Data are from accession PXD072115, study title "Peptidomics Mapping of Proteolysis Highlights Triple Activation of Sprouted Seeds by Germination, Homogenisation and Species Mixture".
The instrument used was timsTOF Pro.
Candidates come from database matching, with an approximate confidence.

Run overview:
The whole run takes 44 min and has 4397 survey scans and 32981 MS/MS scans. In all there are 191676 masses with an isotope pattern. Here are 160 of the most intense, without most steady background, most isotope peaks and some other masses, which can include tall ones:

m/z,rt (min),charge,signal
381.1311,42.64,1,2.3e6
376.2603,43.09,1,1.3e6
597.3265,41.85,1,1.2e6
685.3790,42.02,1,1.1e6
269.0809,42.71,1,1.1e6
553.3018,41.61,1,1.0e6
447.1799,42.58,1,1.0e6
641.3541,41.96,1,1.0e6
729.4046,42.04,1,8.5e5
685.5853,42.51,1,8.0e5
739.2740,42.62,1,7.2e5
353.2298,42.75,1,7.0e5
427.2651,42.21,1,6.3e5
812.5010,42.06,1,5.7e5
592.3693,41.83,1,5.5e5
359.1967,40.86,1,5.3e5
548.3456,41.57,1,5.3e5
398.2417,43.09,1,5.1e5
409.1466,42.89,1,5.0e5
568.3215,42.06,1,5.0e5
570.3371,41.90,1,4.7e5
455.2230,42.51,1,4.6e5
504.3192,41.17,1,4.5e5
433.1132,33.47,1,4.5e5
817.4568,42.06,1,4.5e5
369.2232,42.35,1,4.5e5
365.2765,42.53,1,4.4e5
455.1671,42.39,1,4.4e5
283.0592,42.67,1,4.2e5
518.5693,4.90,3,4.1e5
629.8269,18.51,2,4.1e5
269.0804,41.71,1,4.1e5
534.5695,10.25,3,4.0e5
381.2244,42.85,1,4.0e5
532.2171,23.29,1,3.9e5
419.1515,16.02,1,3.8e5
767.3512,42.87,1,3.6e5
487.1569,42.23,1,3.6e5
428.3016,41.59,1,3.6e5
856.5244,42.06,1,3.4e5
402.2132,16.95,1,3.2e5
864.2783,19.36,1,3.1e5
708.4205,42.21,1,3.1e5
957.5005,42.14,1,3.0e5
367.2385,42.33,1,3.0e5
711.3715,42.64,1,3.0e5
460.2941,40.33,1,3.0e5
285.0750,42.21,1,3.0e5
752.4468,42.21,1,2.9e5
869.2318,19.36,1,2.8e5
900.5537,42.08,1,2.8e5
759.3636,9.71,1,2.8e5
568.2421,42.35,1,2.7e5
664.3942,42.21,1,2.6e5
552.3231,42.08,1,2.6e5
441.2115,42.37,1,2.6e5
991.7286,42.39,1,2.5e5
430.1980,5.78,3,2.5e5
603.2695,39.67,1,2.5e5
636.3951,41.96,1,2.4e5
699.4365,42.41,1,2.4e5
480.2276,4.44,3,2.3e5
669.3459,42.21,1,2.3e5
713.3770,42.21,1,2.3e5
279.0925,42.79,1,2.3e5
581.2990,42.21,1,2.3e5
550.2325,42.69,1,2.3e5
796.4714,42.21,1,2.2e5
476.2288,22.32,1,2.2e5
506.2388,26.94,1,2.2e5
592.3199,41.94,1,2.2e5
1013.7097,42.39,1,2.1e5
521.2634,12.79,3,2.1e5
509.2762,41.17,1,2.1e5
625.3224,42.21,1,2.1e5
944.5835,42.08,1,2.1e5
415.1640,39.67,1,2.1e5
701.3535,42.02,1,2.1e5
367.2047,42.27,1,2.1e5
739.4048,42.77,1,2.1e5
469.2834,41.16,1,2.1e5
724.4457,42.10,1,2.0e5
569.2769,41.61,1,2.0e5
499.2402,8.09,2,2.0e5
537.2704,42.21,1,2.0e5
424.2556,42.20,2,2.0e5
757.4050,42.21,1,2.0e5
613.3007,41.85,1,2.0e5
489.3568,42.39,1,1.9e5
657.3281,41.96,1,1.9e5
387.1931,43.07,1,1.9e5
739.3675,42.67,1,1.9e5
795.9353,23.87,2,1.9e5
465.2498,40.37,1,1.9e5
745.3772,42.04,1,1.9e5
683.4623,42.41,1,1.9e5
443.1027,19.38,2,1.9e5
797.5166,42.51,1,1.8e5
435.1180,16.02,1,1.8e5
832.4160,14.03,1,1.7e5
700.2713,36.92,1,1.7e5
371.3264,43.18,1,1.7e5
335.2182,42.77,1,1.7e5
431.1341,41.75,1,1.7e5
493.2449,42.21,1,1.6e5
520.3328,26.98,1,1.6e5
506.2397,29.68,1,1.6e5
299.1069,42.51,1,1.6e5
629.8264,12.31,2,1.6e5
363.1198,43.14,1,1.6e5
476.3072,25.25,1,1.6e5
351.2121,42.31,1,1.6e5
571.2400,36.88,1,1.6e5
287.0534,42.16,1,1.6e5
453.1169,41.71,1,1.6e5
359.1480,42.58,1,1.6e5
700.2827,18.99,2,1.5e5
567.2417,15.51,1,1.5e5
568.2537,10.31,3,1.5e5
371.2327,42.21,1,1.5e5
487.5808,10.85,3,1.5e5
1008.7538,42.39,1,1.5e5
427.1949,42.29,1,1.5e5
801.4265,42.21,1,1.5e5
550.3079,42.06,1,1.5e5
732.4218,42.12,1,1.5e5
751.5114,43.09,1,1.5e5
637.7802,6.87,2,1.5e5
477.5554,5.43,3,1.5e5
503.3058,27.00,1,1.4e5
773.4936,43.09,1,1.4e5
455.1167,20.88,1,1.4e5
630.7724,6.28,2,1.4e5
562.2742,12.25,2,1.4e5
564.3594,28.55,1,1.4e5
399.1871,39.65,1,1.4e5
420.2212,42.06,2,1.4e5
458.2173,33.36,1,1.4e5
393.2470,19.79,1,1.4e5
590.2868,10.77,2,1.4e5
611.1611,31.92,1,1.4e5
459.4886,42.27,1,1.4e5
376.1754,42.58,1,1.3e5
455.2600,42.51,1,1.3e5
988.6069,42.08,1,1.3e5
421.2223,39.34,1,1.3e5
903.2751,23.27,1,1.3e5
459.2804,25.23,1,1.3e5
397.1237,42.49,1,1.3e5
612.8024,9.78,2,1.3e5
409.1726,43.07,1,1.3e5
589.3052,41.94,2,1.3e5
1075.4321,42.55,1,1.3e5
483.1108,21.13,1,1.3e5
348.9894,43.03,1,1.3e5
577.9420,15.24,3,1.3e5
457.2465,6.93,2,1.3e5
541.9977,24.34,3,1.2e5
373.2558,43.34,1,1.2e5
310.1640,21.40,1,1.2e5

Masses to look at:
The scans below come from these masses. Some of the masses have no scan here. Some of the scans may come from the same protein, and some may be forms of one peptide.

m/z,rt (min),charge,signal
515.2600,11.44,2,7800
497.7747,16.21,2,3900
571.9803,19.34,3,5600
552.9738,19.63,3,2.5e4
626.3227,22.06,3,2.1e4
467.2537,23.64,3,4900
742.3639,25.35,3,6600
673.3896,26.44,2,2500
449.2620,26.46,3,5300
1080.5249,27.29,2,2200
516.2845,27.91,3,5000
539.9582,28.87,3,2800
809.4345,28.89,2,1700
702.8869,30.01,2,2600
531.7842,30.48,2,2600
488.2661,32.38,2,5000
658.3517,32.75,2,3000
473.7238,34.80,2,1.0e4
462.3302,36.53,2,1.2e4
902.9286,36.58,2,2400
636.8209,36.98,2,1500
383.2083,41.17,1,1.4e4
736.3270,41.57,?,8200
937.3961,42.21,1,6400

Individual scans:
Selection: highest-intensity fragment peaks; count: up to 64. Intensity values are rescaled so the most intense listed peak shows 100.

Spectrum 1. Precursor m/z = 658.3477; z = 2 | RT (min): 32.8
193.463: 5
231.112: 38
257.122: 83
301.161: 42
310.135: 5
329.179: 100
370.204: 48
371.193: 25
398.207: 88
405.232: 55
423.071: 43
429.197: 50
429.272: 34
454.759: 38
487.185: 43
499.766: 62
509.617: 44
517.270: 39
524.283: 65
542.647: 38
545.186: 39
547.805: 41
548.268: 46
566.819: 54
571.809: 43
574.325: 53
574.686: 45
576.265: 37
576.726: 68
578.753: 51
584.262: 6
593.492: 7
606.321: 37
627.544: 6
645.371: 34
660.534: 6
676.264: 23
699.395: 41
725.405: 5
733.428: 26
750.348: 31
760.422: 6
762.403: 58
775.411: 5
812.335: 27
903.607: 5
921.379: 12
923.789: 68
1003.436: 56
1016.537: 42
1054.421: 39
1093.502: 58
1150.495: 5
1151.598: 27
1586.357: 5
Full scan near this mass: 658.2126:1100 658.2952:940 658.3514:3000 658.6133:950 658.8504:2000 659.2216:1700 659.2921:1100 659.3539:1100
Putative IDs: {"GELELEKFITH": 0.99}
Fragment matches:
193.463: 5 ?
231.112: 38 ?
257.122: 83 y2
301.161: 42 ?
310.135: 5 ?
329.179: 100 ?
370.204: 48 y3
371.193: 25 ?
398.207: 88 ?
405.232: 55 ?
423.071: 43 ?
429.197: 50 b4
429.272: 34 ?
454.759: 38 ?
487.185: 43 ?
499.766: 62 y8-H2O^2
509.617: 44 ?
517.270: 39 y4
524.283: 65 ?
542.647: 38 ?
545.186: 39 ?
547.805: 41 ?
548.268: 46 ?
566.819: 54 ?
571.809: 43 b10-H2O^2
574.325: 53 ?
574.686: 45 ?
576.265: 37 ?
576.726: 68 ?
578.753: 51 ?
584.262: 6 ?
593.492: 7 ?
606.321: 37 ?
627.544: 6 ?
645.371: 34 y5
660.534: 6 ?
676.264: 23 ?
699.395: 41 ?
725.405: 5 ?
733.428: 26 ?
750.348: 31 ?
760.422: 6 ?
762.403: 58 ?
775.411: 5 ?
812.335: 27 ?
903.607: 5 ?
921.379: 12 ?
923.789: 68 ?
1003.436: 56 ?
1016.537: 42 y8
1054.421: 39 ?
1093.502: 58 ?
1150.495: 5 ?
1151.598: 27 ?
1586.357: 5 ?

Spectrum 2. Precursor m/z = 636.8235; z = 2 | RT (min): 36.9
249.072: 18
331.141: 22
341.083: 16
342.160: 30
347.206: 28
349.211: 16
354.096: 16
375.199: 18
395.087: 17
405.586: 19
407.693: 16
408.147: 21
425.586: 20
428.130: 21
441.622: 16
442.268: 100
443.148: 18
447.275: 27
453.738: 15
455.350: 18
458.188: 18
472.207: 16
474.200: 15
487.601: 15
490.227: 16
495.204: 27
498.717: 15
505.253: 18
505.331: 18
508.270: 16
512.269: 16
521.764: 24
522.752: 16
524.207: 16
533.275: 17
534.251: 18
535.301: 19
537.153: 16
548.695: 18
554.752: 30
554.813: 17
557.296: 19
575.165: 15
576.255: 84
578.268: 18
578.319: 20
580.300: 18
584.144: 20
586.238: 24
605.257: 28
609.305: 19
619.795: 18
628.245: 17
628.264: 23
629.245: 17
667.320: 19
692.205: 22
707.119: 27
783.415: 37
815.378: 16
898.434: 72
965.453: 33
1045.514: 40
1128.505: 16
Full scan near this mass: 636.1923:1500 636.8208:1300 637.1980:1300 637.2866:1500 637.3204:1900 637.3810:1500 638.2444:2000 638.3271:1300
Putative IDs: {"GGIFDFGHPLVN": 0.40, "GGLFDFGHPLVN": 0.40}
Mass alone cannot separate the I and L versions.
Fragment matches under the best match:
249.072: 18 ?
331.141: 22 ?
341.083: 16 ?
342.160: 30 ?
347.206: 28 a4
349.211: 16 ?
354.096: 16 ?
375.199: 18 b4
395.087: 17 ?
405.586: 19 ?
407.693: 16 ?
408.147: 21 ?
425.586: 20 ?
428.130: 21 ?
441.622: 16 ?
442.268: 100 y4
443.148: 18 ?
447.275: 27 ?
453.738: 15 ?
455.350: 18 ?
458.188: 18 ?
472.207: 16 ?
474.200: 15 ?
487.601: 15 ?
490.227: 16 b5
495.204: 27 ?
498.717: 15 ?
505.253: 18 ?
505.331: 18 ?
508.270: 16 ?
512.269: 16 ?
521.764: 24 ?
522.752: 16 ?
524.207: 16 ?
533.275: 17 ?
534.251: 18 ?
535.301: 19 ?
537.153: 16 ?
548.695: 18 ?
554.752: 30 ?
554.813: 17 ?
557.296: 19 ?
575.165: 15 ?
576.255: 84 ?
578.268: 18 ?
578.319: 20 ?
580.300: 18 ?
584.144: 20 ?
586.238: 24 ?
605.257: 28 ?
609.305: 19 ?
619.795: 18 ?
628.245: 17 ?
628.264: 23 ?
629.245: 17 ?
667.320: 19 ?
692.205: 22 ?
707.119: 27 ?
783.415: 37 y7
815.378: 16 ?
898.434: 72 y8
965.453: 33 ?
1045.514: 40 y9
1128.505: 16 ?

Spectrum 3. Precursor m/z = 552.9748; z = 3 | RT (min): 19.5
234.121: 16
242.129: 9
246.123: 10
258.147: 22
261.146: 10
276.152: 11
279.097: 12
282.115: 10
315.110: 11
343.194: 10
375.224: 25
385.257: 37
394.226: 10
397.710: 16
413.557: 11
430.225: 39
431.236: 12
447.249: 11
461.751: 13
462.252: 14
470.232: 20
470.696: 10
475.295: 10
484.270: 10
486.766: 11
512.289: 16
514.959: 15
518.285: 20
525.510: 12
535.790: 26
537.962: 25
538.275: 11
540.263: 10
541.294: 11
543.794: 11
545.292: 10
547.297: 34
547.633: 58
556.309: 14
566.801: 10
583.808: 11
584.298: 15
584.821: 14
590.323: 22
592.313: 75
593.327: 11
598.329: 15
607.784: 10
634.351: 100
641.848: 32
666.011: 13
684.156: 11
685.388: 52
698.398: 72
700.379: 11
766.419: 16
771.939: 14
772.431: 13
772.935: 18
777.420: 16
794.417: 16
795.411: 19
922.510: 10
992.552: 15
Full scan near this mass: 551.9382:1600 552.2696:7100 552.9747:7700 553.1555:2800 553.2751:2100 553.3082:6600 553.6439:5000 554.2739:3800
Putative IDs: {"NFKPRTDLPNVVEK": 0.99}
Fragment matches:
234.121: 16 a2
242.129: 9 ?
246.123: 10 ?
258.147: 22 y2-H2O
261.146: 10 ?
276.152: 11 y2
279.097: 12 ?
282.115: 10 ?
315.110: 11 ?
343.194: 10 y6^2
375.224: 25 y3
385.257: 37 ?
394.226: 10 ?
397.710: 16 ?
413.557: 11 ?
430.225: 39 b7^2
431.236: 12 ?
447.249: 11 ?
461.751: 13 ?
462.252: 14 ?
470.232: 20 b4-NH3
470.696: 10 ?
475.295: 10 ?
484.270: 10 ?
486.766: 11 b8^2
512.289: 16 ?
514.959: 15 y13^3
518.285: 20 ?
525.510: 12 ?
535.790: 26 ?
537.962: 25 ?
538.275: 11 ?
540.263: 10 ?
541.294: 11 ?
543.794: 11 ?
545.292: 10 ?
547.297: 34 precursor-NH3^3
547.633: 58 precursor-NH3^3 isotope
556.309: 14 ?
566.801: 10 ?
583.808: 11 b10-NH3^2
584.298: 15 ?
584.821: 14 ?
590.323: 22 ?
592.313: 75 b10^2
593.327: 11 ?
598.329: 15 ?
607.784: 10 ?
634.351: 100 y11^2
641.848: 32 b11^2
666.011: 13 ?
684.156: 11 ?
685.388: 52 y6
698.398: 72 y12^2
700.379: 11 ?
766.419: 16 ?
771.939: 14 y13^2
772.431: 13 ?
772.935: 18 ?
777.420: 16 ?
794.417: 16 ?
795.411: 19 ?
922.510: 10 ?
992.552: 15 ?

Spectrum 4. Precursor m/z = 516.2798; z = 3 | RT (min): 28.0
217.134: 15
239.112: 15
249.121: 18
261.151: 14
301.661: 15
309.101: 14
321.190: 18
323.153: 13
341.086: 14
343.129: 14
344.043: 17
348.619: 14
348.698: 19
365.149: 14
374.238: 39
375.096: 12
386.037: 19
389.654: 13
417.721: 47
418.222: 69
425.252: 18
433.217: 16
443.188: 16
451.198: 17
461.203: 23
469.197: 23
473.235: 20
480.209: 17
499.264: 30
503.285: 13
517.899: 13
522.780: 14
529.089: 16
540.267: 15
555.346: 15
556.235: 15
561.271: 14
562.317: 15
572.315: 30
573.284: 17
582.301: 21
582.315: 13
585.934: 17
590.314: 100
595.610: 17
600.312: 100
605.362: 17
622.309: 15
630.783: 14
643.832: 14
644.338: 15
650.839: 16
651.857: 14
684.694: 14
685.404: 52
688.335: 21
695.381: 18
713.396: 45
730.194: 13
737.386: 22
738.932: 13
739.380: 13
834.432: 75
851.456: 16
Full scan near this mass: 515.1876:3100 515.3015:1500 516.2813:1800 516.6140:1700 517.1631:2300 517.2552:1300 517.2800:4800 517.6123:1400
Putative IDs: {"FITHTIPFSEINK": 0.99}
Fragment matches:
217.134: 15 ?
239.112: 15 int(TH)
249.121: 18 ?
261.151: 14 y2
301.661: 15 ?
309.101: 14 ?
321.190: 18 ?
323.153: 13 ?
341.086: 14 ?
343.129: 14 ?
344.043: 17 ?
348.619: 14 ?
348.698: 19 ?
365.149: 14 ?
374.238: 39 y3
375.096: 12 ?
386.037: 19 ?
389.654: 13 ?
417.721: 47 y7^2
418.222: 69 ?
425.252: 18 ?
433.217: 16 ?
443.188: 16 ?
451.198: 17 ?
461.203: 23 int(PFSE)
469.197: 23 ?
473.235: 20 ?
480.209: 17 ?
499.264: 30 b4
503.285: 13 y4
517.899: 13 ?
522.780: 14 b9^2
529.089: 16 ?
540.267: 15 ?
555.346: 15 ?
556.235: 15 ?
561.271: 14 ?
562.317: 15 ?
572.315: 30 a5
573.284: 17 y5-NH3
582.301: 21 b5-H2O
582.315: 13 ?
585.934: 17 ?
590.314: 100 y5
595.610: 17 ?
600.312: 100 b5
605.362: 17 ?
622.309: 15 ?
630.783: 14 ?
643.832: 14 b11^2
644.338: 15 b11^2 isotope
650.839: 16 ?
651.857: 14 ?
684.694: 14 ?
685.404: 52 a6
688.335: 21 ?
695.381: 18 b6-H2O
713.396: 45 b6
730.194: 13 ?
737.386: 22 y6
738.932: 13 ?
739.380: 13 ?
834.432: 75 y7
851.456: 16 ?

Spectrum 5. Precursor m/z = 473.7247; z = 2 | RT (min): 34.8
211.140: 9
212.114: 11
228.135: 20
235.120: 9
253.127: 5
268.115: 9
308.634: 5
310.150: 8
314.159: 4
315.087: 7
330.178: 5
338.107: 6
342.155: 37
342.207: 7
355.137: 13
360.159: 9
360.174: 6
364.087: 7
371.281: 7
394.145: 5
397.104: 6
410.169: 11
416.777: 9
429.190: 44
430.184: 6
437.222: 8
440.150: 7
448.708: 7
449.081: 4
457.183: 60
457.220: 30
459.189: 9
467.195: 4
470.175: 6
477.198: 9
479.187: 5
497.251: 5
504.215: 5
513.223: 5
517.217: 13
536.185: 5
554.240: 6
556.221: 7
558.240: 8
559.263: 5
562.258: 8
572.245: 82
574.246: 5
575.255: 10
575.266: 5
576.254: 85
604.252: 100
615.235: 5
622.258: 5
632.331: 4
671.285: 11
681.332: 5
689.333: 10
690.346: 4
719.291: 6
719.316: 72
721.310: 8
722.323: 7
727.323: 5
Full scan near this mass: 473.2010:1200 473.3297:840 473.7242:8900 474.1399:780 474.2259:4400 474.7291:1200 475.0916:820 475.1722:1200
Putative IDs: {"GGIFDFGHP": 0.50, "GGLFDFGHP": 0.50}
Mass alone cannot separate the I and L versions.
Fragment matches under the best match:
211.140: 9 ?
212.114: 11 ?
228.135: 20 b3
235.120: 9 y2-H2O
253.127: 5 y2
268.115: 9 ?
308.634: 5 ?
310.150: 8 y3
314.159: 4 ?
315.087: 7 ?
330.178: 5 ?
338.107: 6 ?
342.155: 37 int(FGH)
342.207: 7 ?
355.137: 13 ?
360.159: 9 y6^2
360.174: 6 ?
364.087: 7 ?
371.281: 7 ?
394.145: 5 ?
397.104: 6 ?
410.169: 11 int(FDF)
416.777: 9 ?
429.190: 44 ?
430.184: 6 ?
437.222: 8 ?
440.150: 7 ?
448.708: 7 ?
449.081: 4 ?
457.183: 60 int(DFGH)
457.220: 30 y4
459.189: 9 ?
467.195: 4 int(FDFG)
470.175: 6 ?
477.198: 9 ?
479.187: 5 ?
497.251: 5 ?
504.215: 5 ?
513.223: 5 ?
517.217: 13 ?
536.185: 5 ?
554.240: 6 y5-H2O
556.221: 7 ?
558.240: 8 ?
559.263: 5 ?
562.258: 8 ?
572.245: 82 y5
574.246: 5 ?
575.255: 10 ?
575.266: 5 ?
576.254: 85 ?
604.252: 100 ?
615.235: 5 ?
622.258: 5 ?
632.331: 4 ?
671.285: 11 ?
681.332: 5 ?
689.333: 10 ?
690.346: 4 ?
719.291: 6 ?
719.316: 72 y6
721.310: 8 ?
722.323: 7 ?
727.323: 5 ?

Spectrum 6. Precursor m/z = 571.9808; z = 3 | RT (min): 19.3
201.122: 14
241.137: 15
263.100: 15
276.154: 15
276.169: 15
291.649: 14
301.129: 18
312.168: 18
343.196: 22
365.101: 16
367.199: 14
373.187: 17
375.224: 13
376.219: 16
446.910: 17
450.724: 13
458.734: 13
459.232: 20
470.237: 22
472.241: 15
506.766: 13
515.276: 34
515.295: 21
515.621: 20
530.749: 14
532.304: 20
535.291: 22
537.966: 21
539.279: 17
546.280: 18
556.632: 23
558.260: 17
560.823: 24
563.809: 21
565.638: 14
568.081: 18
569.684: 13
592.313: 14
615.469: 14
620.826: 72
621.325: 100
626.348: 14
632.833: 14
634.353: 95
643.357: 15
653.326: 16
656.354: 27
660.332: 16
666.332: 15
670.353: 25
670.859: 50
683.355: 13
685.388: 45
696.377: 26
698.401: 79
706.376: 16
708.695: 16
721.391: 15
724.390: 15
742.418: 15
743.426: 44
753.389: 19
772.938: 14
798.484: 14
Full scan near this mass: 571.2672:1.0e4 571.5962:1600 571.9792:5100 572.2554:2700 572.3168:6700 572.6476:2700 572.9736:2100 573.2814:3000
Relative to scan 3, this peptide measures about 57.02 Da heavier. Shared peaks include that scan's y2, y3, y6, y6^2, y11^2 and y12^2. Shifted by that mass, divided by the ion's charge: scan 3's b7^2 to 458.73 (b8^2 here), b8^2 to 515.28 (b9^2 here), b10^2 to 620.83 (b11^2 here), b11^2 to 670.35 (b12^2 here).
Putative IDs: {"GNFKPRTDLPNVVEK": 0.99}
Fragment matches:
201.122: 14 ?
241.137: 15 ?
263.100: 15 ?
276.154: 15 y2
276.169: 15 ?
291.649: 14 ?
301.129: 18 b3-H2O
312.168: 18 ?
343.196: 22 y6^2
365.101: 16 ?
367.199: 14 ?
373.187: 17 ?
375.224: 13 y3
376.219: 16 ?
446.910: 17 ?
450.724: 13 ?
458.734: 13 b8^2
459.232: 20 ?
470.237: 22 int(PRTD)
472.241: 15 ?
506.766: 13 b9-NH3^2
515.276: 34 b9^2
515.295: 21 ?
515.621: 20 ?
530.749: 14 ?
532.304: 20 ?
535.291: 22 ?
537.966: 21 ?
539.279: 17 int(PNVVE)
546.280: 18 ?
556.632: 23 ?
558.260: 17 ?
560.823: 24 ?
563.809: 21 b10^2
565.638: 14 ?
568.081: 18 ?
569.684: 13 ?
592.313: 14 ?
615.469: 14 ?
620.826: 72 b11^2
621.325: 100 b11^2 isotope
626.348: 14 ?
632.833: 14 ?
634.353: 95 y11^2
643.357: 15 ?
653.326: 16 ?
656.354: 27 ?
660.332: 16 ?
666.332: 15 ?
670.353: 25 b12^2
670.859: 50 ?
683.355: 13 b6-NH3
685.388: 45 y6
696.377: 26 ?
698.401: 79 y12^2
706.376: 16 ?
708.695: 16 ?
721.391: 15 ?
724.390: 15 ?
742.418: 15 ?
743.426: 44 ?
753.389: 19 ?
772.938: 14 ?
798.484: 14 y7

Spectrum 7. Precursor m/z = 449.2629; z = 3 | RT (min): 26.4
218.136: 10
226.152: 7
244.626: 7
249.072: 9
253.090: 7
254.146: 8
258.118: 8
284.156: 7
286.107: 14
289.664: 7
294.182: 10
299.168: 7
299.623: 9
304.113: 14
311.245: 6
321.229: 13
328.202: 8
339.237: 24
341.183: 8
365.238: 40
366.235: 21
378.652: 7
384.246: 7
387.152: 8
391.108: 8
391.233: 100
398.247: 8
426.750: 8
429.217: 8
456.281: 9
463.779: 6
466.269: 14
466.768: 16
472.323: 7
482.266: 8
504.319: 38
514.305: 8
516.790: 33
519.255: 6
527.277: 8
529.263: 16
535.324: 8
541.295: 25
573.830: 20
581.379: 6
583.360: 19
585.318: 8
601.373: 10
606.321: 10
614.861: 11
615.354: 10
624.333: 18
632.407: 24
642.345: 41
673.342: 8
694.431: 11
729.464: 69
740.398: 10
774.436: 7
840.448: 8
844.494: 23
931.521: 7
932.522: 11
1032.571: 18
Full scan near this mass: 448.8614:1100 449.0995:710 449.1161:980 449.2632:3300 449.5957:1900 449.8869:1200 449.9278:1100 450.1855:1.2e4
Putative IDs: {"VTLTSDPKLPFK": 0.99}
Fragment matches:
218.136: 10 ?
226.152: 7 ?
244.626: 7 ?
249.072: 9 ?
253.090: 7 ?
254.146: 8 ?
258.118: 8 ?
284.156: 7 ?
286.107: 14 ?
289.664: 7 ?
294.182: 10 y2
299.168: 7 ?
299.623: 9 ?
304.113: 14 int(TSD)
311.245: 6 ?
321.229: 13 ?
328.202: 8 ?
339.237: 24 int(PKL)
341.183: 8 int(DPK)
365.238: 40 y6^2
366.235: 21 ?
378.652: 7 ?
384.246: 7 ?
387.152: 8 ?
391.108: 8 ?
391.233: 100 y3
398.247: 8 ?
426.750: 8 ?
429.217: 8 ?
456.281: 9 ?
463.779: 6 ?
466.269: 14 y8^2
466.768: 16 y8^2 isotope
472.323: 7 ?
482.266: 8 ?
504.319: 38 y4
514.305: 8 ?
516.790: 33 y9^2
519.255: 6 ?
527.277: 8 ?
529.263: 16 ?
535.324: 8 ?
541.295: 25 ?
573.830: 20 ?
581.379: 6 ?
583.360: 19 int(PKLPF)
585.318: 8 ?
601.373: 10 ?
606.321: 10 ?
614.861: 11 y11-H2O^2
615.354: 10 y11-NH3^2
624.333: 18 ?
632.407: 24 y5
642.345: 41 ?
673.342: 8 ?
694.431: 11 ?
729.464: 69 y6
740.398: 10 ?
774.436: 7 ?
840.448: 8 ?
844.494: 23 y7
931.521: 7 y8
932.522: 11 ?
1032.571: 18 y9

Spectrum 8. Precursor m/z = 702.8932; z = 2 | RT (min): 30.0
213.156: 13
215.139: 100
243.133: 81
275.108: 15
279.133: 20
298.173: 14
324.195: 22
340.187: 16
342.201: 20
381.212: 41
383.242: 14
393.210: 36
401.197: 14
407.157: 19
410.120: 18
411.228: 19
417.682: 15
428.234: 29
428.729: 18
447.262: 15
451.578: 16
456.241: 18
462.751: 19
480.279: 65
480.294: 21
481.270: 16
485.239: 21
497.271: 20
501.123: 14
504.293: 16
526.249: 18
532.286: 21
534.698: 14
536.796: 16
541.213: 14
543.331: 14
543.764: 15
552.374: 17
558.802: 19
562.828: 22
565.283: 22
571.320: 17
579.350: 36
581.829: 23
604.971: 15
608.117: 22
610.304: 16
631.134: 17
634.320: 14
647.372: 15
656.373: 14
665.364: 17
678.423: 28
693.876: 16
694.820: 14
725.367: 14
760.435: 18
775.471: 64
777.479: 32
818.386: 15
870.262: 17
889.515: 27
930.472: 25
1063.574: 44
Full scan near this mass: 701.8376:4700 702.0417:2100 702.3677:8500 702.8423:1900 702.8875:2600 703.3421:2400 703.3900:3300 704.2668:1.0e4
Putative IDs: {"EIVSSNPVVVFSK": 0.99}
Fragment matches:
213.156: 13 ?
215.139: 100 a2
243.133: 81 b2
275.108: 15 ?
279.133: 20 ?
298.173: 14 ?
324.195: 22 b3-H2O
340.187: 16 ?
342.201: 20 b3
381.212: 41 y3
383.242: 14 ?
393.210: 36 ?
401.197: 14 ?
407.157: 19 ?
410.120: 18 ?
411.228: 19 b4-H2O
417.682: 15 ?
428.234: 29 ?
428.729: 18 ?
447.262: 15 ?
451.578: 16 ?
456.241: 18 ?
462.751: 19 ?
480.279: 65 y4
480.294: 21 ?
481.270: 16 ?
485.239: 21 ?
497.271: 20 ?
501.123: 14 ?
504.293: 16 ?
526.249: 18 ?
532.286: 21 y10^2
534.698: 14 ?
536.796: 16 ?
541.213: 14 ?
543.331: 14 ?
543.764: 15 ?
552.374: 17 ?
558.802: 19 ?
562.828: 22 ?
565.283: 22 ?
571.320: 17 ?
579.350: 36 y5
581.829: 23 y11^2
604.971: 15 ?
608.117: 22 ?
610.304: 16 ?
631.134: 17 ?
634.320: 14 ?
647.372: 15 ?
656.373: 14 ?
665.364: 17 ?
678.423: 28 y6
693.876: 16 precursor-H2O^2
694.820: 14 ?
725.367: 14 ?
760.435: 18 ?
775.471: 64 y7
777.479: 32 ?
818.386: 15 ?
870.262: 17 ?
889.515: 27 y8
930.472: 25 ?
1063.574: 44 y10

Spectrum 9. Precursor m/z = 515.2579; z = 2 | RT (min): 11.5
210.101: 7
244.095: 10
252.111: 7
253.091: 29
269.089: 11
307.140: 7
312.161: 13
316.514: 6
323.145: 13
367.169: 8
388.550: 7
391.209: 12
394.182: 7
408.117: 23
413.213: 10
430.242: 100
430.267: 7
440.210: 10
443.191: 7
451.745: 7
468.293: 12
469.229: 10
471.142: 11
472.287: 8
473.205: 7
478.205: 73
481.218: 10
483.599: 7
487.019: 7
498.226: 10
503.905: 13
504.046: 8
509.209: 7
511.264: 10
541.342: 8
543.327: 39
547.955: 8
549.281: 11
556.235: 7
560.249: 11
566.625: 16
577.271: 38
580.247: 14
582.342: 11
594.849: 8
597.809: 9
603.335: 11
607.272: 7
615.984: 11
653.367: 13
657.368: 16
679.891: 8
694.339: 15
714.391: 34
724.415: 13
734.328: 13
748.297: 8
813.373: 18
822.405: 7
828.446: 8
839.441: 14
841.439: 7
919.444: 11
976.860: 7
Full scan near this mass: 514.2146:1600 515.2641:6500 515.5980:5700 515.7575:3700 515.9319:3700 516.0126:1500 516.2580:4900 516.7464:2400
Putative IDs: unidentified

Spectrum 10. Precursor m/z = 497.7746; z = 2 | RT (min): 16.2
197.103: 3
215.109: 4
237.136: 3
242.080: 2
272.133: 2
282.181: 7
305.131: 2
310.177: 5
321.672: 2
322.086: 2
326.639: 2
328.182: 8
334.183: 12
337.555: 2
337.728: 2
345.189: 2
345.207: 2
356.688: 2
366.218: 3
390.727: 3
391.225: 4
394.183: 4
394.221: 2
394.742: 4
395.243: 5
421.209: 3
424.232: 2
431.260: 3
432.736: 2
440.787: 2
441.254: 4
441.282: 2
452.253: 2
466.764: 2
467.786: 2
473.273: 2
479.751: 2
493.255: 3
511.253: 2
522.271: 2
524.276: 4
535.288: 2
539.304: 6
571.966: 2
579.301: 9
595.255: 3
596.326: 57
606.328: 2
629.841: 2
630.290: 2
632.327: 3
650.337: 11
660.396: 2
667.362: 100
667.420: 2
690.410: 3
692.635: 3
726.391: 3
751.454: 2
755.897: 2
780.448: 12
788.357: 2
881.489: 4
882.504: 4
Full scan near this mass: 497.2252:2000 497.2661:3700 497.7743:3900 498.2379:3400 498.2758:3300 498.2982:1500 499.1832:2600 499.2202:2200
Putative IDs: {"[+42.0106]-ATIAGQHVR": 0.99}
Fragment matches:
197.103: 3 ?
215.109: 4 ?
237.136: 3 int(HV)
242.080: 2 ?
272.133: 2 ?
282.181: 7 ?
305.131: 2 ?
310.177: 5 b3-H2O
321.672: 2 ?
322.086: 2 ?
326.639: 2 ?
328.182: 8 b3
334.183: 12 y6^2
337.555: 2 ?
337.728: 2 ?
345.189: 2 ?
345.207: 2 ?
356.688: 2 ?
366.218: 3 ?
390.727: 3 y7^2
391.225: 4 ?
394.183: 4 int(AGQH)
394.221: 2 y3-NH3
394.742: 4 ?
395.243: 5 ?
421.209: 3 ?
424.232: 2 ?
431.260: 3 ?
432.736: 2 y8-NH3^2
440.787: 2 ?
441.254: 4 y8^2
441.282: 2 ?
452.253: 2 ?
466.764: 2 ?
467.786: 2 ?
473.273: 2 ?
479.751: 2 ?
493.255: 3 ?
511.253: 2 ?
522.271: 2 y4-NH3
524.276: 4 ?
535.288: 2 ?
539.304: 6 y4
571.966: 2 ?
579.301: 9 y5-NH3
595.255: 3 ?
596.326: 57 y5
606.328: 2 ?
629.841: 2 ?
630.290: 2 ?
632.327: 3 ?
650.337: 11 y6-NH3
660.396: 2 ?
667.362: 100 y6
667.420: 2 ?
690.410: 3 ?
692.635: 3 ?
726.391: 3 ?
751.454: 2 ?
755.897: 2 ?
780.448: 12 y7
788.357: 2 ?
881.489: 4 y8
882.504: 4 ?

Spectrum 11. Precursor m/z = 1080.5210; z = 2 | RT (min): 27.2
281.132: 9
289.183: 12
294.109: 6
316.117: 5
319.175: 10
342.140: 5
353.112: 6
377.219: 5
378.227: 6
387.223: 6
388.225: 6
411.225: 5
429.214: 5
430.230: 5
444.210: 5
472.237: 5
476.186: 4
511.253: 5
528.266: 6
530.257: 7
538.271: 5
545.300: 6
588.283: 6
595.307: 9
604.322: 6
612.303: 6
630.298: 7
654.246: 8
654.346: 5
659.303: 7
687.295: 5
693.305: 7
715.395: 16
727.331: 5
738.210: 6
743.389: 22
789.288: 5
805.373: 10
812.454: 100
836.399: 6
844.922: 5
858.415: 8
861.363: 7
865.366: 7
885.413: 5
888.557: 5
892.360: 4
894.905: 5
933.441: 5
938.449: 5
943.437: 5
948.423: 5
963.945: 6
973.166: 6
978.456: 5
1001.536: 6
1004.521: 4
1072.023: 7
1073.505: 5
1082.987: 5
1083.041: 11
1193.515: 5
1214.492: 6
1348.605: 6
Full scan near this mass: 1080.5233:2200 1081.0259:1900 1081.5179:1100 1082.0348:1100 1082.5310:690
Putative IDs: {"TAIEGTGIDNTSGMPPEISAAK": 0.90}
Fragment matches:
281.132: 9 ?
289.183: 12 y3
294.109: 6 ?
316.117: 5 ?
319.175: 10 ?
342.140: 5 ?
353.112: 6 ?
377.219: 5 ?
378.227: 6 ?
387.223: 6 ?
388.225: 6 ?
411.225: 5 ?
429.214: 5 ?
430.230: 5 ?
444.210: 5 ?
472.237: 5 b5
476.186: 4 ?
511.253: 5 ?
528.266: 6 ?
530.257: 7 ?
538.271: 5 ?
545.300: 6 ?
588.283: 6 ?
595.307: 9 int(PPEISA)
604.322: 6 ?
612.303: 6 b7-H2O
630.298: 7 b7
654.246: 8 ?
654.346: 5 ?
659.303: 7 ?
687.295: 5 ?
693.305: 7 ?
715.395: 16 y7
727.331: 5 ?
738.210: 6 ?
743.389: 22 b8
789.288: 5 ?
805.373: 10 ?
812.454: 100 y8
836.399: 6 y17-NH3^2
844.922: 5 y17^2
858.415: 8 b9
861.363: 7 ?
865.366: 7 ?
885.413: 5 ?
888.557: 5 ?
892.360: 4 ?
894.905: 5 ?
933.441: 5 ?
938.449: 5 ?
943.437: 5 ?
948.423: 5 ?
963.945: 6 ?
973.166: 6 ?
978.456: 5 ?
1001.536: 6 ?
1004.521: 4 ?
1072.023: 7 precursor-NH3^2
1073.505: 5 b11
1082.987: 5 ?
1083.041: 11 ?
1193.515: 5 ?
1214.492: 6 ?
1348.605: 6 b14

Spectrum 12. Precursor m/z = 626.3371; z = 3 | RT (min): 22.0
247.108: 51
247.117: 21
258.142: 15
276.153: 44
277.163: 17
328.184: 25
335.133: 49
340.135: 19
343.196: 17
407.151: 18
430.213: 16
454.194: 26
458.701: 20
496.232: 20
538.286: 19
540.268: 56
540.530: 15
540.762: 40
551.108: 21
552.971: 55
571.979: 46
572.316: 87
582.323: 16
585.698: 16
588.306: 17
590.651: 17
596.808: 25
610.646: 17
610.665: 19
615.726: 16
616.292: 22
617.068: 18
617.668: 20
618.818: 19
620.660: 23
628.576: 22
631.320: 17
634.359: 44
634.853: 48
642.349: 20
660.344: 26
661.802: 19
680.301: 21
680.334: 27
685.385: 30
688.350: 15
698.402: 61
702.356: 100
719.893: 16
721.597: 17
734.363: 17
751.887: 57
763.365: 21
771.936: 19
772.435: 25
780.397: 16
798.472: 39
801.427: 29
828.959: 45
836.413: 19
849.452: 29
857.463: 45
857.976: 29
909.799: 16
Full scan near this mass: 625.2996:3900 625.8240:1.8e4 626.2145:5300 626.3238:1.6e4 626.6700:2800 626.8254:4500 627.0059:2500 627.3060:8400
Relative to scan 6, this peptide measures about 163.07 Da heavier. Recurring here: that scan's y2, y6, y6^2, y7, y11^2 and y12^2. Shifted by that mass, divided by the ion's charge: that scan's b8^2 to 540.27 (b9^2 here), b9^2 to 596.81 (b10^2 here), b11^2 to 702.36 (b12^2 here), b12^2 to 751.89 (b13^2 here).
Putative IDs: {"YGNFKPRTDLPNVVEK": 0.99}
Fragment matches:
247.108: 51 ?
247.117: 21 ?
258.142: 15 y2-H2O
276.153: 44 y2
277.163: 17 ?
328.184: 25 int(VVE)
335.133: 49 b3
340.135: 19 ?
343.196: 17 y6^2
407.151: 18 ?
430.213: 16 ?
454.194: 26 ?
458.701: 20 ?
496.232: 20 ?
538.286: 19 ?
540.268: 56 b9^2
540.530: 15 ?
540.762: 40 ?
551.108: 21 ?
552.971: 55 y14^3
571.979: 46 y15^3
572.316: 87 y15^3 isotope
582.323: 16 ?
585.698: 16 ?
588.306: 17 b10-NH3^2
590.651: 17 ?
596.808: 25 b10^2
610.646: 17 ?
610.665: 19 ?
615.726: 16 ?
616.292: 22 ?
617.068: 18 ?
617.668: 20 ?
618.818: 19 ?
620.660: 23 precursor-NH3^3
628.576: 22 ?
631.320: 17 ?
634.359: 44 y11^2
634.853: 48 ?
642.349: 20 ?
660.344: 26 ?
661.802: 19 ?
680.301: 21 ?
680.334: 27 ?
685.385: 30 y6
688.350: 15 ?
698.402: 61 y12^2
702.356: 100 b12^2
719.893: 16 ?
721.597: 17 ?
734.363: 17 ?
751.887: 57 b13^2
763.365: 21 ?
771.936: 19 y13^2
772.435: 25 y13^2 isotope
780.397: 16 ?
798.472: 39 y7
801.427: 29 b14^2
828.959: 45 y14^2
836.413: 19 ?
849.452: 29 ?
857.463: 45 y15^2
857.976: 29 ?
909.799: 16 ?

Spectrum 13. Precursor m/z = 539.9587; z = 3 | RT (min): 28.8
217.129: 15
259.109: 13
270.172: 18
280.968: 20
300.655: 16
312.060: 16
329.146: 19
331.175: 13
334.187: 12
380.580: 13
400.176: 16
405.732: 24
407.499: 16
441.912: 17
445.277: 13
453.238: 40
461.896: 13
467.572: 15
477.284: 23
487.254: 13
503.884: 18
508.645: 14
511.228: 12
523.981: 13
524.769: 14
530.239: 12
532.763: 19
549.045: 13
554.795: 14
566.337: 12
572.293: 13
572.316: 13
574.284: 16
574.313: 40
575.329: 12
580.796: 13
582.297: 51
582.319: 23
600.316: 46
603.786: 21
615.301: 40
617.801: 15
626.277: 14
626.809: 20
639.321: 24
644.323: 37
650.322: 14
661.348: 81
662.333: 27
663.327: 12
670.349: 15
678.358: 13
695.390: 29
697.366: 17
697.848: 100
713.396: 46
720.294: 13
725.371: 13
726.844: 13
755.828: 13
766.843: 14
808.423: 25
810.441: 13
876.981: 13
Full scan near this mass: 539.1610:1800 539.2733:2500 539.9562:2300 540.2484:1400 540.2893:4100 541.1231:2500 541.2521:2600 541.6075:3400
Against scan 4, the neutral mass is about 71.04 Da heavier. Recurring here: that scan's b5 and b6. Shifted by that mass, divided by the ion's charge: scan 4's y3 to 445.28 (y4 here), y4 to 574.31 (y5 here), y5 to 661.35 (y6 here), y6 to 808.42 (y7 here), y7^2 to 453.24 (y8^2 here).
Putative IDs: {"FITHTIPFSEINKA": 0.90}
Fragment matches:
217.129: 15 ?
259.109: 13 ?
270.172: 18 ?
280.968: 20 ?
300.655: 16 ?
312.060: 16 ?
329.146: 19 ?
331.175: 13 y6^2
334.187: 12 ?
380.580: 13 ?
400.176: 16 ?
405.732: 24 b7^2
407.499: 16 ?
441.912: 17 ?
445.277: 13 y4
453.238: 40 y8^2
461.896: 13 ?
467.572: 15 ?
477.284: 23 ?
487.254: 13 ?
503.884: 18 ?
508.645: 14 ?
511.228: 12 ?
523.981: 13 ?
524.769: 14 ?
530.239: 12 ?
532.763: 19 ?
549.045: 13 ?
554.795: 14 ?
566.337: 12 ?
572.293: 13 ?
572.316: 13 a5
574.284: 16 int(PFSEI)
574.313: 40 y5
575.329: 12 ?
580.796: 13 ?
582.297: 51 b5-H2O
582.319: 23 ?
600.316: 46 b5
603.786: 21 ?
615.301: 40 ?
617.801: 15 ?
626.277: 14 ?
626.809: 20 ?
639.321: 24 ?
644.323: 37 y6-NH3
650.322: 14 ?
661.348: 81 y6
662.333: 27 ?
663.327: 12 ?
670.349: 15 y12-H2O^2
678.358: 13 ?
695.390: 29 b6-H2O
697.366: 17 ?
697.848: 100 ?
713.396: 46 b6
720.294: 13 ?
725.371: 13 ?
726.844: 13 ?
755.828: 13 ?
766.843: 14 ?
808.423: 25 y7
810.441: 13 b7
876.981: 13 ?

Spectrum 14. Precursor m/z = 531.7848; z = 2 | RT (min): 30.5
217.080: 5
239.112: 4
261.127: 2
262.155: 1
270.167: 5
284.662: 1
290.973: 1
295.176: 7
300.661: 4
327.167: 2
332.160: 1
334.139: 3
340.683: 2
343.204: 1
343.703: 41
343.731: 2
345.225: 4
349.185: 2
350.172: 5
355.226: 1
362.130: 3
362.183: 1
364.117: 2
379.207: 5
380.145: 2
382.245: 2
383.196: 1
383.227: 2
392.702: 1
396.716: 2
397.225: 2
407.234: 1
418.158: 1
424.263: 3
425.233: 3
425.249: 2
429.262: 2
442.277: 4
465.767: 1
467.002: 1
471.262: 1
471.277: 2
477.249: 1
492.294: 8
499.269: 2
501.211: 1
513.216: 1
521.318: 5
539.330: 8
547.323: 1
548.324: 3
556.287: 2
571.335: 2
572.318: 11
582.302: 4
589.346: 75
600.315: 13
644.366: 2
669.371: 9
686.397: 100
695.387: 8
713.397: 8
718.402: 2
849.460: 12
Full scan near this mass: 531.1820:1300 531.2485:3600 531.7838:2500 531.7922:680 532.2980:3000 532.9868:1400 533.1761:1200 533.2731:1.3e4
Putative IDs: {"FITHTIPFS": 0.45}
Fragment matches:
217.080: 5 ?
239.112: 4 ?
261.127: 2 ?
262.155: 1 ?
270.167: 5 ?
284.662: 1 ?
290.973: 1 ?
295.176: 7 ?
300.661: 4 b5^2
327.167: 2 ?
332.160: 1 y3-H2O
334.139: 3 ?
340.683: 2 ?
343.204: 1 ?
343.703: 41 ?
343.731: 2 ?
345.225: 4 ?
349.185: 2 ?
350.172: 5 y3
355.226: 1 ?
362.130: 3 ?
362.183: 1 ?
364.117: 2 ?
379.207: 5 ?
380.145: 2 ?
382.245: 2 ?
383.196: 1 ?
383.227: 2 ?
392.702: 1 y7-H2O^2
396.716: 2 ?
397.225: 2 ?
407.234: 1 ?
418.158: 1 ?
424.263: 3 ?
425.233: 3 ?
425.249: 2 ?
429.262: 2 ?
442.277: 4 ?
465.767: 1 ?
467.002: 1 ?
471.262: 1 ?
471.277: 2 ?
477.249: 1 ?
492.294: 8 ?
499.269: 2 b4
501.211: 1 ?
513.216: 1 ?
521.318: 5 ?
539.330: 8 ?
547.323: 1 ?
548.324: 3 ?
556.287: 2 ?
571.335: 2 ?
572.318: 11 a5
582.302: 4 b5-H2O
589.346: 75 ?
600.315: 13 b5
644.366: 2 ?
669.371: 9 ?
686.397: 100 ?
695.387: 8 b6-H2O
713.397: 8 b6
718.402: 2 ?
849.460: 12 ?

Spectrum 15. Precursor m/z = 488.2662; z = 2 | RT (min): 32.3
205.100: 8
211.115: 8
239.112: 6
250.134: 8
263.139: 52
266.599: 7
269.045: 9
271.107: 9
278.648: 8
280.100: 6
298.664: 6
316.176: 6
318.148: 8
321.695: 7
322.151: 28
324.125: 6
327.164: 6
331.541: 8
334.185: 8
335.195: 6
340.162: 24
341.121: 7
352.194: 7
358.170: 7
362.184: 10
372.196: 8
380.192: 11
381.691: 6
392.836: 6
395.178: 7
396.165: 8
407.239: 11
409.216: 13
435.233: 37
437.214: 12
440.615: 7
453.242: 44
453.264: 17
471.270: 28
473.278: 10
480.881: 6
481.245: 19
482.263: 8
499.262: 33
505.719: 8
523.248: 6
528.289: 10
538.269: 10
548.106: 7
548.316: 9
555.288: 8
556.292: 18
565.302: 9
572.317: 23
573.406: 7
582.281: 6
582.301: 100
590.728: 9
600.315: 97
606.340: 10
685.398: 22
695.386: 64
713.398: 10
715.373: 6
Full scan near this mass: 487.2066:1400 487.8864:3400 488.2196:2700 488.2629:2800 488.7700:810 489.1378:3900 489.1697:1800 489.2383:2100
Compared with scan 4, this peptide measures about 571.30 Da lighter. Shared peaks include that scan's b4, b5 and b6. Moved by the same mass: that scan's y7 to 263.14 (y2 here).
Putative IDs: {"FITHTIPF": 0.95}
Fragment matches:
205.100: 8 ?
211.115: 8 ?
239.112: 6 ?
250.134: 8 b4^2
263.139: 52 y2
266.599: 7 ?
269.045: 9 ?
271.107: 9 ?
278.648: 8 ?
280.100: 6 ?
298.664: 6 y5-H2O^2
316.176: 6 ?
318.148: 8 ?
321.695: 7 ?
322.151: 28 int(THT-H2O)
324.125: 6 ?
327.164: 6 ?
331.541: 8 ?
334.185: 8 ?
335.195: 6 ?
340.162: 24 int(THT)
341.121: 7 ?
352.194: 7 ?
358.170: 7 ?
362.184: 10 ?
372.196: 8 ?
380.192: 11 ?
381.691: 6 ?
392.836: 6 ?
395.178: 7 ?
396.165: 8 ?
407.239: 11 ?
409.216: 13 ?
435.233: 37 ?
437.214: 12 ?
440.615: 7 ?
453.242: 44 int(ITHT)
453.264: 17 ?
471.270: 28 a4
473.278: 10 ?
480.881: 6 ?
481.245: 19 ?
482.263: 8 ?
499.262: 33 b4
505.719: 8 ?
523.248: 6 ?
528.289: 10 ?
538.269: 10 ?
548.106: 7 ?
548.316: 9 ?
555.288: 8 ?
556.292: 18 ?
565.302: 9 ?
572.317: 23 a5
573.406: 7 ?
582.281: 6 ?
582.301: 100 b5-H2O
590.728: 9 ?
600.315: 97 b5
606.340: 10 ?
685.398: 22 a6
695.386: 64 b6-H2O
713.398: 10 b6
715.373: 6 y6

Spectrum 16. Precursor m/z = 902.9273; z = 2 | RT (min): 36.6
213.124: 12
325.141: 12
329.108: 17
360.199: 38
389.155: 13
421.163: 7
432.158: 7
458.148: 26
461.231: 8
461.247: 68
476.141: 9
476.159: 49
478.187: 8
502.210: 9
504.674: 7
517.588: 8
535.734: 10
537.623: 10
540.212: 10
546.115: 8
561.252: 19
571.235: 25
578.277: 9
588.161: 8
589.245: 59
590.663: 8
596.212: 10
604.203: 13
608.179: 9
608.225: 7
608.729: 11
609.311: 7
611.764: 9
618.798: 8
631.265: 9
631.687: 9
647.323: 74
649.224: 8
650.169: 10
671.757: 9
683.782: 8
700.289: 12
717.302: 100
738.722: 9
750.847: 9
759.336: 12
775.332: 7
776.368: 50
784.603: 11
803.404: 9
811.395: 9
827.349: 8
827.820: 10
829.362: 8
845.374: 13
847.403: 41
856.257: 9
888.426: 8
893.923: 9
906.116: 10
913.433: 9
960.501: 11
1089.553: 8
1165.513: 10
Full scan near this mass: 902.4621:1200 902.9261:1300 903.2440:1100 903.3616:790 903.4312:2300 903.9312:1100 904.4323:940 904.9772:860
Putative IDs: {"SDGSEIQGALAEWTGQR": 0.99}
Fragment matches:
213.124: 12 ?
325.141: 12 ?
329.108: 17 b4-H2O
360.199: 38 y3
389.155: 13 ?
421.163: 7 ?
432.158: 7 ?
458.148: 26 b5-H2O
461.231: 8 ?
461.247: 68 y4
476.141: 9 ?
476.159: 49 b5
478.187: 8 ?
502.210: 9 ?
504.674: 7 ?
517.588: 8 ?
535.734: 10 ?
537.623: 10 ?
540.212: 10 ?
546.115: 8 ?
561.252: 19 a6
571.235: 25 b6-H2O
578.277: 9 ?
588.161: 8 ?
589.245: 59 b6
590.663: 8 ?
596.212: 10 ?
604.203: 13 ?
608.179: 9 ?
608.225: 7 ?
608.729: 11 ?
609.311: 7 ?
611.764: 9 ?
618.798: 8 ?
631.265: 9 ?
631.687: 9 ?
647.323: 74 y5
649.224: 8 ?
650.169: 10 ?
671.757: 9 ?
683.782: 8 ?
700.289: 12 b7-NH3
717.302: 100 b7
738.722: 9 ?
750.847: 9 ?
759.336: 12 y6-NH3
775.332: 7 ?
776.368: 50 y6
784.603: 11 ?
803.404: 9 ?
811.395: 9 ?
827.349: 8 b9-H2O
827.820: 10 ?
829.362: 8 ?
845.374: 13 b9
847.403: 41 y7
856.257: 9 ?
888.426: 8 ?
893.923: 9 precursor-H2O^2
906.116: 10 ?
913.433: 9 ?
960.501: 11 y8
1089.553: 8 ?
1165.513: 10 ?

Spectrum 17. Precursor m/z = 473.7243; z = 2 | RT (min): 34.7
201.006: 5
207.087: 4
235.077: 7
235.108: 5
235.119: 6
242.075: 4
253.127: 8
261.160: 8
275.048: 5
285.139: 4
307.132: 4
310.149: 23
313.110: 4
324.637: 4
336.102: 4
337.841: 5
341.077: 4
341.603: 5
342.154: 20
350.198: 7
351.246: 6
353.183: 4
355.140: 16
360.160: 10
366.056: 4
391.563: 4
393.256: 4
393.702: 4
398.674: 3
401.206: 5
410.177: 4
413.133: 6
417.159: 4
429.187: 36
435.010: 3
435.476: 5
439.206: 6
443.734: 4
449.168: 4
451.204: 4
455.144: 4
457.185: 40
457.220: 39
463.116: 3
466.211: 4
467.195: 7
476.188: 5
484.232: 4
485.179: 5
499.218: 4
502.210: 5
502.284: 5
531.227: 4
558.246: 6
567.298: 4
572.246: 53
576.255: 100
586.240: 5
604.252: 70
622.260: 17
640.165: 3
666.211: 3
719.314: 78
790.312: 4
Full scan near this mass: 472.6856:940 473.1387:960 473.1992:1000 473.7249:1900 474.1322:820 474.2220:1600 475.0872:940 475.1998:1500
Putative IDs: {"GGIFDFGHP": 0.50, "GGLFDFGHP": 0.50}
Mass alone cannot separate the I and L versions.
Fragment matches under the best match:
201.006: 5 ?
207.087: 4 ?
235.077: 7 ?
235.108: 5 ?
235.119: 6 y2-H2O
242.075: 4 ?
253.127: 8 y2
261.160: 8 ?
275.048: 5 ?
285.139: 4 ?
307.132: 4 ?
310.149: 23 y3
313.110: 4 ?
324.637: 4 ?
336.102: 4 ?
337.841: 5 ?
341.077: 4 ?
341.603: 5 ?
342.154: 20 int(FGH)
350.198: 7 ?
351.246: 6 ?
353.183: 4 ?
355.140: 16 ?
360.160: 10 y6^2
366.056: 4 ?
391.563: 4 ?
393.256: 4 ?
393.702: 4 ?
398.674: 3 ?
401.206: 5 ?
410.177: 4 ?
413.133: 6 ?
417.159: 4 ?
429.187: 36 ?
435.010: 3 ?
435.476: 5 ?
439.206: 6 y4-H2O
443.734: 4 ?
449.168: 4 ?
451.204: 4 ?
455.144: 4 ?
457.185: 40 int(DFGH)
457.220: 39 y4
463.116: 3 ?
466.211: 4 ?
467.195: 7 int(FDFG)
476.188: 5 ?
484.232: 4 ?
485.179: 5 ?
499.218: 4 ?
502.210: 5 ?
502.284: 5 ?
531.227: 4 ?
558.246: 6 ?
567.298: 4 ?
572.246: 53 y5
576.255: 100 ?
586.240: 5 ?
604.252: 70 ?
622.260: 17 ?
640.165: 3 ?
666.211: 3 ?
719.314: 78 y6
790.312: 4 ?

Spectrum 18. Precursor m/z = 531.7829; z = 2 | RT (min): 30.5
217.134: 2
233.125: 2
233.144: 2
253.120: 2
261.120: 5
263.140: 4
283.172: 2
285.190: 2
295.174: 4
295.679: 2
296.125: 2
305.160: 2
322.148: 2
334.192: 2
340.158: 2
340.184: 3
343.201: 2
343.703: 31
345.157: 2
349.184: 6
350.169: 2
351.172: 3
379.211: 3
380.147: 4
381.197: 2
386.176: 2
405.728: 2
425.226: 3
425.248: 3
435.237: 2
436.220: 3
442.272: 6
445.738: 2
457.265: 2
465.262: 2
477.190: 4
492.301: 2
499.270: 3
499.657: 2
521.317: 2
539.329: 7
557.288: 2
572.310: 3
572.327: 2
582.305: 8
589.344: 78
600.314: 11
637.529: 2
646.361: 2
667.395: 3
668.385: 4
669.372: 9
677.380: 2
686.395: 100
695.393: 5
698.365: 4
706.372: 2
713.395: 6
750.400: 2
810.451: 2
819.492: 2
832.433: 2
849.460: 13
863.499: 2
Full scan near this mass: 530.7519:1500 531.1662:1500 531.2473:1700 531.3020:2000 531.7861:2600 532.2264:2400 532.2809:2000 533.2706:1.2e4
Compared with scan 15, the neutral mass is about 87.03 Da heavier. Recurring here: that scan's b4, b5 and b6. Shifted by that mass: scan 15's y2 to 350.17 (y3 here).
Putative IDs: {"FITHTIPFS": 0.70}
Fragment matches:
217.134: 2 ?
233.125: 2 ?
233.144: 2 ?
253.120: 2 y2
261.120: 5 ?
263.140: 4 ?
283.172: 2 ?
285.190: 2 ?
295.174: 4 ?
295.679: 2 ?
296.125: 2 ?
305.160: 2 ?
322.148: 2 ?
334.192: 2 ?
340.158: 2 ?
340.184: 3 ?
343.201: 2 ?
343.703: 31 ?
345.157: 2 ?
349.184: 6 ?
350.169: 2 y3
351.172: 3 ?
379.211: 3 ?
380.147: 4 ?
381.197: 2 ?
386.176: 2 ?
405.728: 2 b7^2
425.226: 3 ?
425.248: 3 ?
435.237: 2 ?
436.220: 3 ?
442.272: 6 ?
445.738: 2 ?
457.265: 2 ?
465.262: 2 ?
477.190: 4 ?
492.301: 2 ?
499.270: 3 b4
499.657: 2 ?
521.317: 2 ?
539.329: 7 ?
557.288: 2 ?
572.310: 3 ?
572.327: 2 ?
582.305: 8 b5-H2O
589.344: 78 ?
600.314: 11 b5
637.529: 2 ?
646.361: 2 ?
667.395: 3 ?
668.385: 4 ?
669.372: 9 ?
677.380: 2 ?
686.395: 100 ?
695.393: 5 b6-H2O
698.365: 4 ?
706.372: 2 ?
713.395: 6 b6
750.400: 2 ?
810.451: 2 b7
819.492: 2 ?
832.433: 2 ?
849.460: 13 ?
863.499: 2 ?

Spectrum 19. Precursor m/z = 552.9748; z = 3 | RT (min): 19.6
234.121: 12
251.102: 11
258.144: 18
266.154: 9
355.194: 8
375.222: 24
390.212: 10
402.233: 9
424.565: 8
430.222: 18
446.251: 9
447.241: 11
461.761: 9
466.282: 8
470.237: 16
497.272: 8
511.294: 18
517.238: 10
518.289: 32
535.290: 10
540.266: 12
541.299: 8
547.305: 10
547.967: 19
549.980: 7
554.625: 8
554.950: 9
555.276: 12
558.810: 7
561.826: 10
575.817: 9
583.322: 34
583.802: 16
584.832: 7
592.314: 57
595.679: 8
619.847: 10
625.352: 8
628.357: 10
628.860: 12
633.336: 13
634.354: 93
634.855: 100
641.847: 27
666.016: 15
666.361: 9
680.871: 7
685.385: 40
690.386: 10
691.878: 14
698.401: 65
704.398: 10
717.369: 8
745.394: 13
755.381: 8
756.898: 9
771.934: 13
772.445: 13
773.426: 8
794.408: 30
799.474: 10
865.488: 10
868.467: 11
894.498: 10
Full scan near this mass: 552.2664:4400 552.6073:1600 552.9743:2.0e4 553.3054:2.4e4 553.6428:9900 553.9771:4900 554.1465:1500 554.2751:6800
Same precursor as scan 3 and at about the same time. Shared peaks include scan 3's b7^2, b10^2, b11^2, y3, y6, y11^2, y12^2 and y13^2.
Putative IDs: {"NFKPRTDLPNVVEK": 0.99}
Fragment matches:
234.121: 12 a2
251.102: 11 ?
258.144: 18 y2-H2O
266.154: 9 ?
355.194: 8 ?
375.222: 24 y3
390.212: 10 b3
402.233: 9 ?
424.565: 8 ?
430.222: 18 b7^2
446.251: 9 ?
447.241: 11 ?
461.761: 9 ?
466.282: 8 ?
470.237: 16 b4-NH3
497.272: 8 ?
511.294: 18 ?
517.238: 10 ?
518.289: 32 ?
535.290: 10 b9^2
540.266: 12 ?
541.299: 8 ?
547.305: 10 ?
547.967: 19 ?
549.980: 7 ?
554.625: 8 ?
554.950: 9 ?
555.276: 12 ?
558.810: 7 ?
561.826: 10 ?
575.817: 9 ?
583.322: 34 int(PRTDL)
583.802: 16 b10-NH3^2
584.832: 7 ?
592.314: 57 b10^2
595.679: 8 ?
619.847: 10 ?
625.352: 8 b5-H2O
628.357: 10 ?
628.860: 12 ?
633.336: 13 b11-NH3^2
634.354: 93 y11^2
634.855: 100 y11^2 isotope
641.847: 27 b11^2
666.016: 15 ?
666.361: 9 ?
680.871: 7 ?
685.385: 40 y6
690.386: 10 ?
691.878: 14 ?
698.401: 65 y12^2
704.398: 10 ?
717.369: 8 ?
745.394: 13 ?
755.381: 8 ?
756.898: 9 ?
771.934: 13 y13^2
772.445: 13 ?
773.426: 8 ?
794.408: 30 ?
799.474: 10 ?
865.488: 10 ?
868.467: 11 ?
894.498: 10 ?

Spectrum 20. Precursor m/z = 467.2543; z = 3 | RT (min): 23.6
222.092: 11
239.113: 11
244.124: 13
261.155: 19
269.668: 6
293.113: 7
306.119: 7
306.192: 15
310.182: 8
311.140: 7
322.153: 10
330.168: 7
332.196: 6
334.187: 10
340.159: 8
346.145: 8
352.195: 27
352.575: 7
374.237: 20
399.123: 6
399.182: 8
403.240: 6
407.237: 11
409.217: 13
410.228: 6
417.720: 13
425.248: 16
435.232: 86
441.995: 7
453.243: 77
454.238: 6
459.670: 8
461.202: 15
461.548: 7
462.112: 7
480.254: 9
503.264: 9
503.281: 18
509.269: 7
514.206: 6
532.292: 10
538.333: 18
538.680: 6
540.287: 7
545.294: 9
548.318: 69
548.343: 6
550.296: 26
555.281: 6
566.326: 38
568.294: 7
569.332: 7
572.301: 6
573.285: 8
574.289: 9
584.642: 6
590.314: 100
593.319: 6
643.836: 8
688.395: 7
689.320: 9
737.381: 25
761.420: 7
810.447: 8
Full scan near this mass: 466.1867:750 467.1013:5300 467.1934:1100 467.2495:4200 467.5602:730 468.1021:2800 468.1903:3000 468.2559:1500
Compared with scan 4, this peptide measures about 147.08 Da lighter. Shared peaks include scan 4's y2, y3, y4, y5, y6 and y7^2. Moved by the same mass: scan 4's b4 to 352.20 (b3 here), b5 to 453.24 (b4 here), b6 to 566.33 (b5 here).
Putative IDs: {"ITHTIPFSEINK": 0.99}
Fragment matches:
222.092: 11 ?
239.113: 11 int(TH)
244.124: 13 ?
261.155: 19 y2
269.668: 6 ?
293.113: 7 ?
306.119: 7 ?
306.192: 15 ?
310.182: 8 ?
311.140: 7 ?
322.153: 10 ?
330.168: 7 ?
332.196: 6 b6^2
334.187: 10 b3-H2O
340.159: 8 int(THT)
346.145: 8 ?
352.195: 27 b3
352.575: 7 ?
374.237: 20 y3
399.123: 6 ?
399.182: 8 ?
403.240: 6 ?
407.237: 11 ?
409.217: 13 ?
410.228: 6 ?
417.720: 13 y7^2
425.248: 16 a4
435.232: 86 b4-H2O
441.995: 7 ?
453.243: 77 b4
454.238: 6 ?
459.670: 8 ?
461.202: 15 int(PFSE)
461.548: 7 ?
462.112: 7 ?
480.254: 9 ?
503.264: 9 ?
503.281: 18 y4
509.269: 7 ?
514.206: 6 ?
532.292: 10 ?
538.333: 18 a5
538.680: 6 ?
540.287: 7 ?
545.294: 9 ?
548.318: 69 b5-H2O
548.343: 6 ?
550.296: 26 ?
555.281: 6 ?
566.326: 38 b5
568.294: 7 ?
569.332: 7 ?
572.301: 6 y5-H2O
573.285: 8 y5-NH3
574.289: 9 ?
584.642: 6 ?
590.314: 100 y5
593.319: 6 y10^2
643.836: 8 y11^2
688.395: 7 ?
689.320: 9 ?
737.381: 25 y6
761.420: 7 ?
810.447: 8 b7

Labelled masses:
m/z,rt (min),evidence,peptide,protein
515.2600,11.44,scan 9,unknown,-
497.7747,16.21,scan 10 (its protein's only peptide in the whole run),[+42.0106]-ATIAGQHVR,glutathione transferase (A0A1S2Y0R0) (rests on one peptide)
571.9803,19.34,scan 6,GNFKPRTDLPNVVEK,Alcohol dehydrogenase 1 (A0A1S2YBZ6)
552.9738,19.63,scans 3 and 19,NFKPRTDLPNVVEK,Alcohol dehydrogenase 1 (A0A1S2YBZ6)
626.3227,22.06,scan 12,YGNFKPRTDLPNVVEK,Alcohol dehydrogenase 1 (A0A1S2YBZ6)
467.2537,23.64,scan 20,ITHTIPFSEINK,Alcohol dehydrogenase 1 (A0A1S2YBZ6)
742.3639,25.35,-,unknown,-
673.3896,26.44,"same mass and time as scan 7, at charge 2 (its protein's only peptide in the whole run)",VTLTSDPKLPFK,Ubiquitin-fold modifier 1 (A0A1S2YJH3) (rests on one peptide)
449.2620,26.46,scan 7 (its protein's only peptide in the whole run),VTLTSDPKLPFK,Ubiquitin-fold modifier 1 (A0A1S2YJH3) (rests on one peptide)
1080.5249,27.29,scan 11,TAIEGTGIDNTSGMPPEISAAK,"Outer envelope pore protein 16-2, chloroplastic (A0A1S3EBZ2)"
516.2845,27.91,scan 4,FITHTIPFSEINK,Alcohol dehydrogenase 1 (A0A1S2YBZ6)
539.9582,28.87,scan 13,FITHTIPFSEINKA,Alcohol dehydrogenase 1 (A0A1S2YBZ6)
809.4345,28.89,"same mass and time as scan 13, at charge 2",FITHTIPFSEINKA,Alcohol dehydrogenase 1 (A0A1S2YBZ6)
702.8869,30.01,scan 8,EIVSSNPVVVFSK,GRX
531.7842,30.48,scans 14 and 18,FITHTIPFS (uncertain),"Alcohol dehydrogenase 1 (A0A1S2YBZ6), if the peptide is right"
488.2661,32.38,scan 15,FITHTIPF,Alcohol dehydrogenase 1 (A0A1S2YBZ6)
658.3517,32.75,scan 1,GELELEKFITH,Alcohol dehydrogenase 1 (A0A1S2YBZ6)
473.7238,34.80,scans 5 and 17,GGIFDFGHP (I or L uncertain),"Outer envelope pore protein 16-2, chloroplastic (A0A1S3EBZ2)"
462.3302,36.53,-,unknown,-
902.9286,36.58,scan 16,SDGSEIQGALAEWTGQR,GRX
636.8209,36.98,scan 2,GGIFDFGHPLVN (only a guess),"Outer envelope pore protein 16-2, chloroplastic (A0A1S3EBZ2), if the peptide is right"
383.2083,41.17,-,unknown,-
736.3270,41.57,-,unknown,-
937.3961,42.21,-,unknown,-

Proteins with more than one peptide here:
- Scans 1, 3, 4, 6, 12, 13, 15, 19 and 20: 8 peptides of Alcohol dehydrogenase 1 (LOC101488883, A0A1S2YBZ6). These scans cover residues 323-338 and 342-362 of its 380 residues. Scans 14 and 18 may belong here too.
- Scans 5, 11 and 17: 2 peptides of Outer envelope pore protein 16-2, chloroplastic (LOC101515154, A0A1S3EBZ2). These scans cover residues 22-30 and 58-79 of its 173 residues. Scan 2 may belong here too.
- Scans 8 and 16: 2 peptides of Glutaredoxin (GRX, A0A3Q7K7R0). These scans cover residues 8-20 and 49-65 of its 107 residues.